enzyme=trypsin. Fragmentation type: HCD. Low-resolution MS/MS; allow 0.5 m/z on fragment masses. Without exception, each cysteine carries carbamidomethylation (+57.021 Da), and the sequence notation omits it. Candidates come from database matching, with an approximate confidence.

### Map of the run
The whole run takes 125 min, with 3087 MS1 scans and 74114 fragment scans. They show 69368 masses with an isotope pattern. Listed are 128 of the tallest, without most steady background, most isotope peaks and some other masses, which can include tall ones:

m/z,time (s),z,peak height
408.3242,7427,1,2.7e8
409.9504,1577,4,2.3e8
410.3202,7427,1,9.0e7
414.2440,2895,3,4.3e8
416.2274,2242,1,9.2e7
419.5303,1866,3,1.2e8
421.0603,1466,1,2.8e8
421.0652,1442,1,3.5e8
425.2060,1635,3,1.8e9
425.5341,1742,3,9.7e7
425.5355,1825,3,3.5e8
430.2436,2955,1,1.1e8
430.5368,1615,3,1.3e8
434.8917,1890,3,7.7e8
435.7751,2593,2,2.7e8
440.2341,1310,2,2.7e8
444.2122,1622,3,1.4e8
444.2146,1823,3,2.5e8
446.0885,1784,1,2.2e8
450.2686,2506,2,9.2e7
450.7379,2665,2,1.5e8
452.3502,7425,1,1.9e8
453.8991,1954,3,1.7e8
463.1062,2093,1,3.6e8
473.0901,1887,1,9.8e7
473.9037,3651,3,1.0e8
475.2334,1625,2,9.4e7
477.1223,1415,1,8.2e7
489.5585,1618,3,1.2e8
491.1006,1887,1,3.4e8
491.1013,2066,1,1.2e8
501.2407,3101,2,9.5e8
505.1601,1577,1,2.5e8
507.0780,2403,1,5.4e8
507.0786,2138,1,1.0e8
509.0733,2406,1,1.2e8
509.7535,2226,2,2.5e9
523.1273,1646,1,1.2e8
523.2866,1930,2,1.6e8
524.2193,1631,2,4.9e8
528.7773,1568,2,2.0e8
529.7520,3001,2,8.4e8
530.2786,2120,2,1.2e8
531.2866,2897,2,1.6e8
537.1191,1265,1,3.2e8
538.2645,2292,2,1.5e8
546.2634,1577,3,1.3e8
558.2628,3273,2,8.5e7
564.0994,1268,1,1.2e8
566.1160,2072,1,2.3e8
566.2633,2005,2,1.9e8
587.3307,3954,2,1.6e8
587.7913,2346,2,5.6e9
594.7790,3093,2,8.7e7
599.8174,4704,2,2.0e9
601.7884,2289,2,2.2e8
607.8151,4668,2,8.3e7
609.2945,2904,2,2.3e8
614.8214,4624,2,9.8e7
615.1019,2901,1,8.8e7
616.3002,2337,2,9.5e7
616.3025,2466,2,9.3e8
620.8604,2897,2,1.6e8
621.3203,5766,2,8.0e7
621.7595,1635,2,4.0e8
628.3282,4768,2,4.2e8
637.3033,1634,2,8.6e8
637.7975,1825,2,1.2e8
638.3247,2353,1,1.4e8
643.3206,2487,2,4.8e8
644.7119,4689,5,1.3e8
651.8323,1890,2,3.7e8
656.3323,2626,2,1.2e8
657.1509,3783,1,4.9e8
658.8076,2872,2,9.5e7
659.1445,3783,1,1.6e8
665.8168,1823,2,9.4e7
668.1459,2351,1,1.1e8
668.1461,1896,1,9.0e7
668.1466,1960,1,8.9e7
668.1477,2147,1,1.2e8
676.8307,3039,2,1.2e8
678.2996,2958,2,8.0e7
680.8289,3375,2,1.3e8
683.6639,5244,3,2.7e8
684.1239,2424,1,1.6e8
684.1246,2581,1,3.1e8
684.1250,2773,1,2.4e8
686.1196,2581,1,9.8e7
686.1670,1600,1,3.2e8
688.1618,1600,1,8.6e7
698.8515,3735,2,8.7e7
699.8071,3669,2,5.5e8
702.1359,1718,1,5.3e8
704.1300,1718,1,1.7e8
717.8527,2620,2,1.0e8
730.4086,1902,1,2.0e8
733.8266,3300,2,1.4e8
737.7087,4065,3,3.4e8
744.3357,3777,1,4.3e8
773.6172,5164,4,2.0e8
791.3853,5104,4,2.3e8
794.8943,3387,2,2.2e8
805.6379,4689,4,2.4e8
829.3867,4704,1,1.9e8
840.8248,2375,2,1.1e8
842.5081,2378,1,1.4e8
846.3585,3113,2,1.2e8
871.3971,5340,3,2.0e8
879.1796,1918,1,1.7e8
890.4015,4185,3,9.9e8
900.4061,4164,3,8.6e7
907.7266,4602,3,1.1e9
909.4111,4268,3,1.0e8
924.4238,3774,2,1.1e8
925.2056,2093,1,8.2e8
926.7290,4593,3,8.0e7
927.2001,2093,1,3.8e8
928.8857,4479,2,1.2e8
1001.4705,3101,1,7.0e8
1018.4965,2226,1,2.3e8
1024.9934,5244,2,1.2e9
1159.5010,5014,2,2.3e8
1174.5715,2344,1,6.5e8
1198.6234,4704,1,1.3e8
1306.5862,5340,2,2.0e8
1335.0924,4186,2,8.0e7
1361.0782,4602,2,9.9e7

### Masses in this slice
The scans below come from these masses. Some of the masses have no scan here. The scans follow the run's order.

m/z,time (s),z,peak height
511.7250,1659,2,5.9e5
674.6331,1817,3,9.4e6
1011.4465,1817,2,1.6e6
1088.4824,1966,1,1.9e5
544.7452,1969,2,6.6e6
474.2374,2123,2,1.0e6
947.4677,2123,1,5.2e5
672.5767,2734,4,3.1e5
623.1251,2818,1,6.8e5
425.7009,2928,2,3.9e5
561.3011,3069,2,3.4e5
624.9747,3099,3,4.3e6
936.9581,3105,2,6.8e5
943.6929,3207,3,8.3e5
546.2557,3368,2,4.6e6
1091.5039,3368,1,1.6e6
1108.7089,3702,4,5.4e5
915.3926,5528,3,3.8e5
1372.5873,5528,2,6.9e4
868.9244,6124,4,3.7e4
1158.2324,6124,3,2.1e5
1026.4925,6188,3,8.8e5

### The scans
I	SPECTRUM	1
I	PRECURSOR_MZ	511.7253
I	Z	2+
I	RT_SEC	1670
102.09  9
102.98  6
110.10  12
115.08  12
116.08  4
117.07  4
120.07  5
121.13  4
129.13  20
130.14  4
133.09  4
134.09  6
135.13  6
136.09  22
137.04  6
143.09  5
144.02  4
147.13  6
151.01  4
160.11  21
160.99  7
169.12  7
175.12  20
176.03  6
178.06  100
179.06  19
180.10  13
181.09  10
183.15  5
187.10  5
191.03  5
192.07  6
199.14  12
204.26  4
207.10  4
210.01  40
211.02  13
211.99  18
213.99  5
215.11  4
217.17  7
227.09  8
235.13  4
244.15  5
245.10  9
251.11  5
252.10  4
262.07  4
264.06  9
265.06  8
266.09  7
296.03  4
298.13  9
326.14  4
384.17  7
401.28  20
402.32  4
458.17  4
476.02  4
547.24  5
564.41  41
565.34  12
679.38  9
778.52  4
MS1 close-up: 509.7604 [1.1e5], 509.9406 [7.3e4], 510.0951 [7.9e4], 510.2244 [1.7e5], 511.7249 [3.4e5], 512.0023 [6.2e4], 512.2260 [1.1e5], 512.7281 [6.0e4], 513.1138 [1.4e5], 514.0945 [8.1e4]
What it could be: {"EDVDYPER": "99%"}
Ion assignments: a1 = 102.09; Y immonium = 136.09; y1 = 175.12; a2 = 217.17; b2-H2O = 227.09; b2 = 245.10; b3-H2O = 326.14; y3 = 401.28; y3 isotope = 402.32; y4 = 564.41; y4 isotope = 565.34; y5 = 679.38; y6 = 778.52

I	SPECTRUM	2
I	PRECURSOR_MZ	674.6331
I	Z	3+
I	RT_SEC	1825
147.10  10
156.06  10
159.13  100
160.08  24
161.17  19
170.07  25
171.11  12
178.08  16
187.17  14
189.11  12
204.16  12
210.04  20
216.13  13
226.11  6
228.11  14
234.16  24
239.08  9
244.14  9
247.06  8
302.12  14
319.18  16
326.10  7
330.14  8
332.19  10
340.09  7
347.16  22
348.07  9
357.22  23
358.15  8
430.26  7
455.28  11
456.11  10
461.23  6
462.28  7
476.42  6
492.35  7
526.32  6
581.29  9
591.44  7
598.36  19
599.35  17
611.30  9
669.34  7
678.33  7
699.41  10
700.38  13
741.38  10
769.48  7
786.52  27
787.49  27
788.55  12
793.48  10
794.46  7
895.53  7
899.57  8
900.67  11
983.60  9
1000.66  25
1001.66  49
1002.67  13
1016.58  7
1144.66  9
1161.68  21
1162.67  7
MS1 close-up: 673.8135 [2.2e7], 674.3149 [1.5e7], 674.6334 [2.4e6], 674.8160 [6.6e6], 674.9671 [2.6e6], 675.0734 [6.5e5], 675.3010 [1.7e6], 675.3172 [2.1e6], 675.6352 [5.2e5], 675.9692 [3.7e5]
What it could be: {"TSQLTDHSEETN[Deamidated]SDELSK": "90%"}
Ion assignments: y1 = 147.10; b3(2+) = 159.13; b2 = 189.11; y2 = 234.16; y3-NH3 = 330.14; y3 = 347.16; b4 = 430.26; y4 = 476.42; y5 = 591.44; y6 = 678.33; y7 = 793.48

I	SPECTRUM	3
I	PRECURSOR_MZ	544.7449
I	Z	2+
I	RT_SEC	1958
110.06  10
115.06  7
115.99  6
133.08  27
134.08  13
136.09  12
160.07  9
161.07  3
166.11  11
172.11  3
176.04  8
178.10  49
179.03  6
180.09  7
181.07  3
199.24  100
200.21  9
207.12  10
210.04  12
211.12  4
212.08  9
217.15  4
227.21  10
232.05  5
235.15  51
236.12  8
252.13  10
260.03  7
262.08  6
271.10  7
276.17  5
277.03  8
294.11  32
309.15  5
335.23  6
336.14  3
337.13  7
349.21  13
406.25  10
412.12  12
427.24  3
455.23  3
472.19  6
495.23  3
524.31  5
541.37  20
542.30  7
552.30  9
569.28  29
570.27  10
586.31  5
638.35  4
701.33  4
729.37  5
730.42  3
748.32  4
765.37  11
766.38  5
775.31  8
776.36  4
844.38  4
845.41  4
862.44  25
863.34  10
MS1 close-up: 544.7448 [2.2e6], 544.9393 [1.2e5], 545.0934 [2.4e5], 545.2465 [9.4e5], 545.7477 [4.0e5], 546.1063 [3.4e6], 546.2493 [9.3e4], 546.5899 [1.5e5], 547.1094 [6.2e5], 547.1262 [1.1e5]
What it could be: {"LIPHNGYCD": "95%"}
Ion assignments: H immonium = 110.06; y1 = 134.08; Y immonium = 136.09; a2 = 199.24; b2 = 227.21; y2-H2O = 276.17; y2 = 294.11; y6-NH3 = 748.32; y6 = 765.37; y6 isotope = 766.38; y7-H2O = 844.38; y7-NH3 = 845.41; y7 = 862.44; y7 isotope = 863.34

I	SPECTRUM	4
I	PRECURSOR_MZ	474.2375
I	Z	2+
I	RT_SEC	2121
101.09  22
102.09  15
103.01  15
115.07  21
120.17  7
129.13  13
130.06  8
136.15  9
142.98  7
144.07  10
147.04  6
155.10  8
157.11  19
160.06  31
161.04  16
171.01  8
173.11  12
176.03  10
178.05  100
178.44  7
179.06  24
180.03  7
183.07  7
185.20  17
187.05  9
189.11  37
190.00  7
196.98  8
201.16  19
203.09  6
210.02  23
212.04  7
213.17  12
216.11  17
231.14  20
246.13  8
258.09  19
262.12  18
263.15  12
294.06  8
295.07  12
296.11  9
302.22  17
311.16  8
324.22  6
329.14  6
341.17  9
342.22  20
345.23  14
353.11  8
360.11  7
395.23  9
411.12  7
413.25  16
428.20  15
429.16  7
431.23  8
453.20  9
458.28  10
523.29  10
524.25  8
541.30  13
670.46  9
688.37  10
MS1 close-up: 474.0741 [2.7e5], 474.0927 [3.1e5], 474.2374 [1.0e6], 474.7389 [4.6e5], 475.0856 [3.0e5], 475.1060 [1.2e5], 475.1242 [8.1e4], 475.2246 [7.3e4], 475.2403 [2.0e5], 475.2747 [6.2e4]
What it could be: {"LSQETEALG": "85%"}
Ion assignments: y2-H2O = 171.01; a2 = 173.11; b2-H2O = 183.07; y2 = 189.11; b2 = 201.16; b3-H2O = 311.16; b3 = 329.14; b4 = 458.28; b5-H2O = 541.30; b6 = 688.37

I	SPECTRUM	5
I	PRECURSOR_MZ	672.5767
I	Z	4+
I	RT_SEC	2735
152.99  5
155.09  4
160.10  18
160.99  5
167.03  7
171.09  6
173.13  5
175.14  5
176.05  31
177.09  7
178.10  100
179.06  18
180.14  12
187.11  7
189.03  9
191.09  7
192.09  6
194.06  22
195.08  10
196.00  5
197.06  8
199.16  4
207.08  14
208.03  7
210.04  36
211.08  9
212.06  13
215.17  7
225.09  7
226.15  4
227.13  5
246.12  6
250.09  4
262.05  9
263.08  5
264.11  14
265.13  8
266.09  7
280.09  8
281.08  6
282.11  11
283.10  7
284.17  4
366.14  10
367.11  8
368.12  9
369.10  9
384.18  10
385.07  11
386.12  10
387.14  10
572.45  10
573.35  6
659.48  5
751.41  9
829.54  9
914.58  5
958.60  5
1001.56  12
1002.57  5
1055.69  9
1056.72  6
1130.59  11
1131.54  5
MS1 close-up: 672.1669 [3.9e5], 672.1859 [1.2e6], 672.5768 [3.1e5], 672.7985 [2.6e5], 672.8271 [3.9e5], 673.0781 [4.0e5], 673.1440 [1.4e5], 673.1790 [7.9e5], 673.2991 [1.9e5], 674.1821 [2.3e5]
What it could be: {"ELGHCIIHAENDDKPEGLSPSVNR": "75%"}
Ion assignments: y1 = 175.14; b4-H2O(2+) = 210.04; a2 = 215.17; b2-H2O = 225.09; b3-H2O = 282.11; y5 = 572.45; y6 = 659.48; y20(3+) = 751.41; y8 = 829.54; y10 = 1055.69; y10 isotope = 1056.72

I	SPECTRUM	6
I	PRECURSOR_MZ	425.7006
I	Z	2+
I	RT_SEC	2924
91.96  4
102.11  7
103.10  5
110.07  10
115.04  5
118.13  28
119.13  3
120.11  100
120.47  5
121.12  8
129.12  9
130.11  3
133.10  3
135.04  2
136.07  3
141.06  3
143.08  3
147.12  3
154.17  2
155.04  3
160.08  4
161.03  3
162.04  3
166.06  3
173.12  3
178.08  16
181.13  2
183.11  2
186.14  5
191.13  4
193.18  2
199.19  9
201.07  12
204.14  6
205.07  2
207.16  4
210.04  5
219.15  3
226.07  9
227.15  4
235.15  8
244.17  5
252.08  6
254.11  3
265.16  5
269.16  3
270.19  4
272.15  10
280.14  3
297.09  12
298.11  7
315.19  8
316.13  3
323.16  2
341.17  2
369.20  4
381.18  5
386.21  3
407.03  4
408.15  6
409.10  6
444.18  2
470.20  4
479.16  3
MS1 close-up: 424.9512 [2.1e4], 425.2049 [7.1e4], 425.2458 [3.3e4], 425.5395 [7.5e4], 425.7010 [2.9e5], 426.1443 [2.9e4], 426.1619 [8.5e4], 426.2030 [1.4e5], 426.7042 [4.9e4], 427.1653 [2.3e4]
What it could be: {"ENAEAAFV": "95%"}
Ion assignments: a1 = 102.11; y1 = 118.13; F immonium = 120.11; b2-H2O = 226.07; b2 = 244.17; y2 = 265.16; b3-H2O = 297.09; b3 = 315.19; b4 = 444.18

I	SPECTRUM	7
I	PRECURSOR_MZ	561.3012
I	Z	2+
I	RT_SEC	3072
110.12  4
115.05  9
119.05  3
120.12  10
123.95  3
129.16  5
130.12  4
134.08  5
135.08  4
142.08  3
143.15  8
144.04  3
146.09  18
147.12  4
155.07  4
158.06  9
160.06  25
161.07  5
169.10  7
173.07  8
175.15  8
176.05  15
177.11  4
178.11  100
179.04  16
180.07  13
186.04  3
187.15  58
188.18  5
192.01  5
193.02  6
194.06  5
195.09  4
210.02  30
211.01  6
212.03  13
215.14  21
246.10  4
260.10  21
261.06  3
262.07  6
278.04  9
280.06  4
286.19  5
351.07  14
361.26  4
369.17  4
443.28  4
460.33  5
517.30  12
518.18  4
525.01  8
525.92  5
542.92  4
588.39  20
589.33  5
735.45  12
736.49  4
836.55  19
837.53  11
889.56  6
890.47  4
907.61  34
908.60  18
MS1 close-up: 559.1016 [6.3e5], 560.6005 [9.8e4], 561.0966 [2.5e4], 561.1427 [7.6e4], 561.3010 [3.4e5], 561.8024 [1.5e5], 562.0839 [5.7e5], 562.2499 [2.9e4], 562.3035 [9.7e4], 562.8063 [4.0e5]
What it could be: {"TLATFAGVGER": "99%"}
Ion assignments: F immonium = 120.12; y1-NH3 = 158.06; y1 = 175.15; a2 = 187.15; b2 = 215.14; y3 = 361.26; y4-NH3 = 443.28; y4 = 460.33; y5 = 517.30; y5 isotope = 518.18; y6 = 588.39; y6 isotope = 589.33; y7 = 735.45; y7 isotope = 736.49; y8 = 836.55; y8 isotope = 837.53; y9-H2O = 889.56; y9 = 907.61; y9 isotope = 908.60

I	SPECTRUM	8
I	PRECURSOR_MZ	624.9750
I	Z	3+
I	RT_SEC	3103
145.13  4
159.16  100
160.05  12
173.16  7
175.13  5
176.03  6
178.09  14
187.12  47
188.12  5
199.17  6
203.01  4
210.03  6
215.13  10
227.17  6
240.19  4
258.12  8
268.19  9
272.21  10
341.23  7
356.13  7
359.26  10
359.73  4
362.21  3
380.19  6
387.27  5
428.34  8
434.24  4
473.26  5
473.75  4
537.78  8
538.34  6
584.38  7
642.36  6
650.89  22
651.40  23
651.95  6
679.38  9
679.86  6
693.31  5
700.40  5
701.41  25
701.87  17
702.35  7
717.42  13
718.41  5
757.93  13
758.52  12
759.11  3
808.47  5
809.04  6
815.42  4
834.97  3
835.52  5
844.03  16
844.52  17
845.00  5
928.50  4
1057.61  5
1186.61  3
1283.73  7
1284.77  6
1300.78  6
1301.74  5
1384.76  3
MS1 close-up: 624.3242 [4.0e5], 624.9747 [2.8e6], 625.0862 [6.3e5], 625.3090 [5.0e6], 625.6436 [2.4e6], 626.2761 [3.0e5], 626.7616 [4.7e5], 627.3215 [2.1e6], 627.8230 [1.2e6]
What it could be: {"SVATITPEELDCERPR": "99%"}
Ion assignments: a2 = 159.16; y1 = 175.13; b2 = 187.12; y3(2+) = 215.13; b3-H2O = 240.19; b3 = 258.12; y2 = 272.21; b4-H2O = 341.23; b4 = 359.26; y3 = 428.34; y7(2+) = 473.26; y8(2+) = 537.78; y10(2+) = 650.89; y5-NH3 = 700.40; y11(2+) = 701.41; y5 = 717.42; y5 isotope = 718.41; y12(2+) = 757.93; y13(2+) = 808.47; y6-NH3 = 815.42; y14-H2O(2+) = 834.97; y14(2+) = 844.03; y9-NH3 = 1186.61; y10 = 1300.78; y10 isotope = 1301.74

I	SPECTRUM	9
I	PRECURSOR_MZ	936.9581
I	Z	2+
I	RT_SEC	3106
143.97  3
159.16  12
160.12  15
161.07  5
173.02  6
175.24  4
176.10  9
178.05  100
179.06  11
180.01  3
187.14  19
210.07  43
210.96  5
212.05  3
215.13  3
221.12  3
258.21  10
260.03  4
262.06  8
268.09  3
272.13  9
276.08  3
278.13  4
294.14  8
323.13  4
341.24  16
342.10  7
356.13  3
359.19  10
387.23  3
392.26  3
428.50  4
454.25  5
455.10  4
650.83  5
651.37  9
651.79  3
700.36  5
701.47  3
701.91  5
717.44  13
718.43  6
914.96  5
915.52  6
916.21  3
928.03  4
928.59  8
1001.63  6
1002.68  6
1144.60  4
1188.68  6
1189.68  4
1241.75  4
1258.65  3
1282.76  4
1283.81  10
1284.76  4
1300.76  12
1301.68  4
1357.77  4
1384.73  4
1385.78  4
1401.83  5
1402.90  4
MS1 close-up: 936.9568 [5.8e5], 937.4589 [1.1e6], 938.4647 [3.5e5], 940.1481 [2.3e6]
The same neutral mass as scan 8, at another charge and at about the same time. Shared peaks include scan 8's b3, b4, y1, y2, y3, y5, y10 and y10(2+).
What it could be: {"SVATITPEELDCERPR": "99%"}
Ion assignments: a2 = 159.16; y1 = 175.24; b2 = 187.14; b3 = 258.21; y2 = 272.13; b4-H2O = 341.24; b4 = 359.19; y3 = 428.50; b5-H2O = 454.25; y10(2+) = 650.83; y5-NH3 = 700.36; y5 = 717.44; y5 isotope = 718.43; precursor-H2O(2+) = 928.03; y10-H2O = 1282.76; y10-NH3 = 1283.81; y10-NH3 isotope = 1284.76; y10 = 1300.76; y10 isotope = 1301.68; y11-NH3 = 1384.73; y11-NH3 isotope = 1385.78; y11 = 1401.83; y11 isotope = 1402.90

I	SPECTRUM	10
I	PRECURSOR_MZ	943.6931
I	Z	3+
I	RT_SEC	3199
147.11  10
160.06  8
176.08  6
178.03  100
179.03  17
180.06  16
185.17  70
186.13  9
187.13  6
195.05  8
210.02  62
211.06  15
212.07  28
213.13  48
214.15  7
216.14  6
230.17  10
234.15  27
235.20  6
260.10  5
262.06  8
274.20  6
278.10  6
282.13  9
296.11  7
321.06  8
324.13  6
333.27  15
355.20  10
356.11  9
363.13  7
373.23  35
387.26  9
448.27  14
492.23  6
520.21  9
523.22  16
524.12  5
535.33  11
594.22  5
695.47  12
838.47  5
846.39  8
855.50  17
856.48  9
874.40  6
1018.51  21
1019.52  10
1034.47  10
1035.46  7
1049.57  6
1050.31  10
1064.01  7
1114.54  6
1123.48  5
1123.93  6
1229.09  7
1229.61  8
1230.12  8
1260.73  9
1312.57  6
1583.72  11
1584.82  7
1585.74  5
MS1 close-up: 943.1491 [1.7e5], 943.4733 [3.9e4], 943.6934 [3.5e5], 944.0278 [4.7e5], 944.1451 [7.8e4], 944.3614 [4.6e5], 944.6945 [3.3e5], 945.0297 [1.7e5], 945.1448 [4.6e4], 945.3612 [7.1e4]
What it could be: {"LVCPDFCCGHCYNQYCCSDVSK": "99%"}
Ion assignments: y1 = 147.11; a2 = 185.17; b2 = 213.13; y2-H2O = 216.14; y2 = 234.15; y3 = 333.27; b3-H2O = 355.20; b3 = 373.23; y4 = 448.27; y5 = 535.33; y7 = 855.50; y7 isotope = 856.48; b7-H2O = 874.40; y8 = 1018.51; y8 isotope = 1019.52; b8-H2O = 1034.47; b8-H2O isotope = 1035.46; y16(2+) = 1049.57; y19(2+) = 1229.09; y10 = 1260.73; y12 = 1583.72; y12 isotope = 1584.82

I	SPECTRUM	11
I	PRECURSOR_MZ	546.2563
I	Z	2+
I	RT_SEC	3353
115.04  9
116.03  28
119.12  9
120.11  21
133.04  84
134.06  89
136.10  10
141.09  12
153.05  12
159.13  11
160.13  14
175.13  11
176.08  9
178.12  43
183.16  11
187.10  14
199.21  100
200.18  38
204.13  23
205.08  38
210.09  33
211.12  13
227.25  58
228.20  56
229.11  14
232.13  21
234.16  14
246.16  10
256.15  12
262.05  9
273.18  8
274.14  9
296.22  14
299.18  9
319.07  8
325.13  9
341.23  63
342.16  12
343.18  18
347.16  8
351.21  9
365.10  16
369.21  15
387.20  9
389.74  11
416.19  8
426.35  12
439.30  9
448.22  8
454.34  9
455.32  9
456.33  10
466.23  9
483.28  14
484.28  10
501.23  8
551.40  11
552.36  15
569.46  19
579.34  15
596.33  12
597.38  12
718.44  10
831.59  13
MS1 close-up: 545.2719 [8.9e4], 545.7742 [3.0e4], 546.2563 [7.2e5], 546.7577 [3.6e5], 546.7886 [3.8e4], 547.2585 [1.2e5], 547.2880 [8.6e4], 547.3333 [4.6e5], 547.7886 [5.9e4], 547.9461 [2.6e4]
What it could be: {"LLNLDGTCAD": "99%"}
Ion assignments: y1-H2O = 116.03; y1 = 134.06; y2-H2O = 187.10; a2 = 199.21; y2 = 205.08; b2 = 227.25; b3 = 341.23; y3-H2O = 347.16; y3 = 365.10; a4 = 426.35; b4 = 454.34; y4 = 466.23; b5-H2O = 551.40; b5-NH3 = 552.36

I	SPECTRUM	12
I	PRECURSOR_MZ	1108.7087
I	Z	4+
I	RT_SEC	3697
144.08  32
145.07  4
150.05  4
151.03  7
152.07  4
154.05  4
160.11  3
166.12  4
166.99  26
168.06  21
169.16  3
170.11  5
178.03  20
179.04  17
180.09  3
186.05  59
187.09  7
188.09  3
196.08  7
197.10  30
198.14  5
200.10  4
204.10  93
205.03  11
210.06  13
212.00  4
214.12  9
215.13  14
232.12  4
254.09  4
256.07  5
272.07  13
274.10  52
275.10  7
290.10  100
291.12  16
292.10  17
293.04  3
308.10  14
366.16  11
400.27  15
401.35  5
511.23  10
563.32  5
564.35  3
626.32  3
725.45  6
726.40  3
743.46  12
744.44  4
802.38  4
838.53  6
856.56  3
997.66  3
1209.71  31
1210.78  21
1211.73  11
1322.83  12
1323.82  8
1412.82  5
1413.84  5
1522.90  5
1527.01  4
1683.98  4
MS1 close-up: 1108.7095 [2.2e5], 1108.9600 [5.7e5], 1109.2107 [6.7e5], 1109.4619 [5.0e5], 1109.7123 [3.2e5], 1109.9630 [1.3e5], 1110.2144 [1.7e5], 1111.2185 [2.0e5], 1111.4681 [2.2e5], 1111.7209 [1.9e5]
What it could be: none found

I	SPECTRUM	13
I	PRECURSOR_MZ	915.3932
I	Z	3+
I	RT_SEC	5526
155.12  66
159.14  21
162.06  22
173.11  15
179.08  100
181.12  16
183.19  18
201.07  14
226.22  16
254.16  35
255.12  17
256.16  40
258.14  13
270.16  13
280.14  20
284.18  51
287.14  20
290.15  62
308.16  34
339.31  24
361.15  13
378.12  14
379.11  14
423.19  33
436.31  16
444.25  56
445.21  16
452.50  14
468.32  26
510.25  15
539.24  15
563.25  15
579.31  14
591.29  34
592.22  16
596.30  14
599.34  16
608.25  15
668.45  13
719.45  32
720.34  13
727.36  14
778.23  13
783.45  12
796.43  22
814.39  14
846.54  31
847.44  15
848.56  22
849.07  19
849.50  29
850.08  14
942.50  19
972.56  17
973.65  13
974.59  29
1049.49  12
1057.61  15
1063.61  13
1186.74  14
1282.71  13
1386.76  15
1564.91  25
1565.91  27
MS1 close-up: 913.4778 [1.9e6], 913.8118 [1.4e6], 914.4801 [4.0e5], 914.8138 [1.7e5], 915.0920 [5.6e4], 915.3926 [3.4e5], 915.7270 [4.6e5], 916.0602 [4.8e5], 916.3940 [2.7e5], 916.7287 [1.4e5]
What it could be: {"GCCFDSSIPGVPWCFKPLQEAEC": "90%"}
Ion assignments: W immonium = 159.14; y1 = 179.08; y2-H2O = 290.15; y2 = 308.16; y3-H2O or b3-NH3 = 361.15; b3 = 378.12; b6 = 727.36; b7-H2O = 796.43; b7 = 814.39; y7 = 846.54; y7 isotope = 847.44; y8 = 974.59; b10-H2O = 1063.61; y12 = 1564.91; y12 isotope = 1565.91

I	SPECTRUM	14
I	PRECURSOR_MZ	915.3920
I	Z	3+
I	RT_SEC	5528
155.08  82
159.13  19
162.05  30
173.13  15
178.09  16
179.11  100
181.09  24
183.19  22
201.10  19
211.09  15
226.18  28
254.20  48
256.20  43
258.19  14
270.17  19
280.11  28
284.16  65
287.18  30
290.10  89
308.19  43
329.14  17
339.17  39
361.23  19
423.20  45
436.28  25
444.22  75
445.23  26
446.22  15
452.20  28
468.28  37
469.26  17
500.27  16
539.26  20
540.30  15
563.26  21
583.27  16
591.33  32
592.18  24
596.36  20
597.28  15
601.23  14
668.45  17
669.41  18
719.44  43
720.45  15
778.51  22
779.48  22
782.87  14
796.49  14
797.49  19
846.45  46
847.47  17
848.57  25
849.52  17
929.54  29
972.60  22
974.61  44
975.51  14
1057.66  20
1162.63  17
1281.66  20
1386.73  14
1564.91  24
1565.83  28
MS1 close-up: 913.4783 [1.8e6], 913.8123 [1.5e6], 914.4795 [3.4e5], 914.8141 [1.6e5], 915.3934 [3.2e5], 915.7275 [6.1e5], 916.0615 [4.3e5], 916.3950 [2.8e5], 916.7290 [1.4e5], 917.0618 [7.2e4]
The same precursor as scan 13 and at about the same time. Recurring here: that scan's y1, y2, y7, y8 and y12.
What it could be: {"GCCFDSSIPGVPWCFKPLQEAEC": "90%"}
Ion assignments: W immonium = 159.13; y1 = 179.11; y2 = 308.19; y3-H2O = 361.23; y12(2+) = 782.87; y7 = 846.45; y7 isotope = 847.47; y8 = 974.61; y8 isotope = 975.51; b11-H2O = 1162.63; y10 = 1281.66; y12 = 1564.91; y12 isotope = 1565.83

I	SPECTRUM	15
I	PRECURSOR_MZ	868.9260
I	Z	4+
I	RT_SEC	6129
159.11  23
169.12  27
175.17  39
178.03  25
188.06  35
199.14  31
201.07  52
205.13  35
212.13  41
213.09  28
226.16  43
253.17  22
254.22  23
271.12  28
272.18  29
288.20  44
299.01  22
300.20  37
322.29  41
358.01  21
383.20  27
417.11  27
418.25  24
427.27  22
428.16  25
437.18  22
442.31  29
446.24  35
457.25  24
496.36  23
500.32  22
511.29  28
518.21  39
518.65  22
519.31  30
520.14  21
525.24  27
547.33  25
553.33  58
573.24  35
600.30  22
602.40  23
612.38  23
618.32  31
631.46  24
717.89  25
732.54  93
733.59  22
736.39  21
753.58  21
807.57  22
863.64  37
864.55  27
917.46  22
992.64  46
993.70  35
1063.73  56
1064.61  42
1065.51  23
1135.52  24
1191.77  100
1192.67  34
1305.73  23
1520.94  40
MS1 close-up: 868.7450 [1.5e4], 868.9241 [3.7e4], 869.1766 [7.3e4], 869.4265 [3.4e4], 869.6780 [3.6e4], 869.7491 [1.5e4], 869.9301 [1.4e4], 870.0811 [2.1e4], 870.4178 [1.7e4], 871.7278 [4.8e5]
What it could be: {"YWSQQIEESTTVVTSQTAEIGAAEMTLTELR": "90%"}
Ion assignments: W immonium = 159.11; y1 = 175.17; y2 = 288.20; a2 = 322.29; b3 = 437.18; y4-H2O = 500.32; y4 = 518.21; b4-H2O = 547.33; y5 = 631.46; y6 = 732.54; y6 isotope = 733.59; y7 = 863.64; b7-H2O = 917.46; y8 = 992.64; y8 isotope = 993.70; y9 = 1063.73; y11 = 1191.77; y11 isotope = 1192.67; b24(2+) = 1305.73

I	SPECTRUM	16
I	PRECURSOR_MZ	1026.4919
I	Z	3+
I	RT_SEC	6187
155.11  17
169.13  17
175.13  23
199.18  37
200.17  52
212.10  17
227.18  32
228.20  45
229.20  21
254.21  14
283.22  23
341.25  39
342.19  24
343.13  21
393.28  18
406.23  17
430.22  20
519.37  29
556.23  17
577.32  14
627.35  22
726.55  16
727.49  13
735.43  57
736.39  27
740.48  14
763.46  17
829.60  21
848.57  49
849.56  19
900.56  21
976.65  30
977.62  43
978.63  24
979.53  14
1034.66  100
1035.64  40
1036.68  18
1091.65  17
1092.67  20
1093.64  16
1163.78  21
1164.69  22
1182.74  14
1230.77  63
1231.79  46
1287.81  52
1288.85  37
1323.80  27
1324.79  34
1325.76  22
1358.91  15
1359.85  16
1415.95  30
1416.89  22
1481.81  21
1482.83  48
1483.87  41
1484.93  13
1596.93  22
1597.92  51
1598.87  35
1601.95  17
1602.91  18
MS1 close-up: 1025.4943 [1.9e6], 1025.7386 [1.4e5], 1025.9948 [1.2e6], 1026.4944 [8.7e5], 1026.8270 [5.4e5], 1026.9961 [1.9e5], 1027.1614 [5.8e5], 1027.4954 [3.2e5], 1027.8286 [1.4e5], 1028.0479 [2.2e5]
What it could be: {"ELGCGGALAAPGGAFFGEGAGPVWLSELACR": "90%"}
Ion assignments: y1 = 175.13; y3 = 406.23; y4 = 519.37; b7-H2O = 627.35; y6 = 735.43; y6 isotope = 736.39; b8-H2O = 740.48; b9 = 829.60; y7 = 848.57; y7 isotope = 849.56; b10 = 900.56; y8 = 1034.66; y8 isotope = 1035.64; b14-H2O = 1164.69; b14 = 1182.74; y10 = 1230.77; y10 isotope = 1231.79; y11 = 1287.81; y11 isotope = 1288.85; y12 = 1358.91; y12 isotope = 1359.85; y13 = 1415.95; y13 isotope = 1416.89; y15 = 1601.95; y15 isotope = 1602.91

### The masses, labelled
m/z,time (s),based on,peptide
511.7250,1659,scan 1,EDVDYPER
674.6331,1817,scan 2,TSQLTDHSEETN[Deamidated]SDELSK
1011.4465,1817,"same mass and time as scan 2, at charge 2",TSQLTDHSEETN[Deamidated]SDELSK
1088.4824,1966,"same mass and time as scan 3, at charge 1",LIPHNGYCD
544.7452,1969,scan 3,LIPHNGYCD
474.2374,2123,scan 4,LSQETEALG
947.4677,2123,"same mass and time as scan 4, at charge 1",LSQETEALG
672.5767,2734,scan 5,ELGHCIIHAENDDKPEGLSPSVNR (uncertain)
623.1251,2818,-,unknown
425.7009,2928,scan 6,ENAEAAFV
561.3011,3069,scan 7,TLATFAGVGER
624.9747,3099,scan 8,SVATITPEELDCERPR
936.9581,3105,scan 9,SVATITPEELDCERPR
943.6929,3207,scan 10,LVCPDFCCGHCYNQYCCSDVSK
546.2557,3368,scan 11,LLNLDGTCAD
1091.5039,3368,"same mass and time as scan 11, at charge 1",LLNLDGTCAD
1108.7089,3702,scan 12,unknown
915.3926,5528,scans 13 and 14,GCCFDSSIPGVPWCFKPLQEAEC
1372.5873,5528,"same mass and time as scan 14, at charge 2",GCCFDSSIPGVPWCFKPLQEAEC
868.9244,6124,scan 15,YWSQQIEESTTVVTSQTAEIGAAEMTLTELR
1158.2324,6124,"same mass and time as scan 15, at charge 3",YWSQQIEESTTVVTSQTAEIGAAEMTLTELR
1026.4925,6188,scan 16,ELGCGGALAAPGGAFFGEGAGPVWLSELACR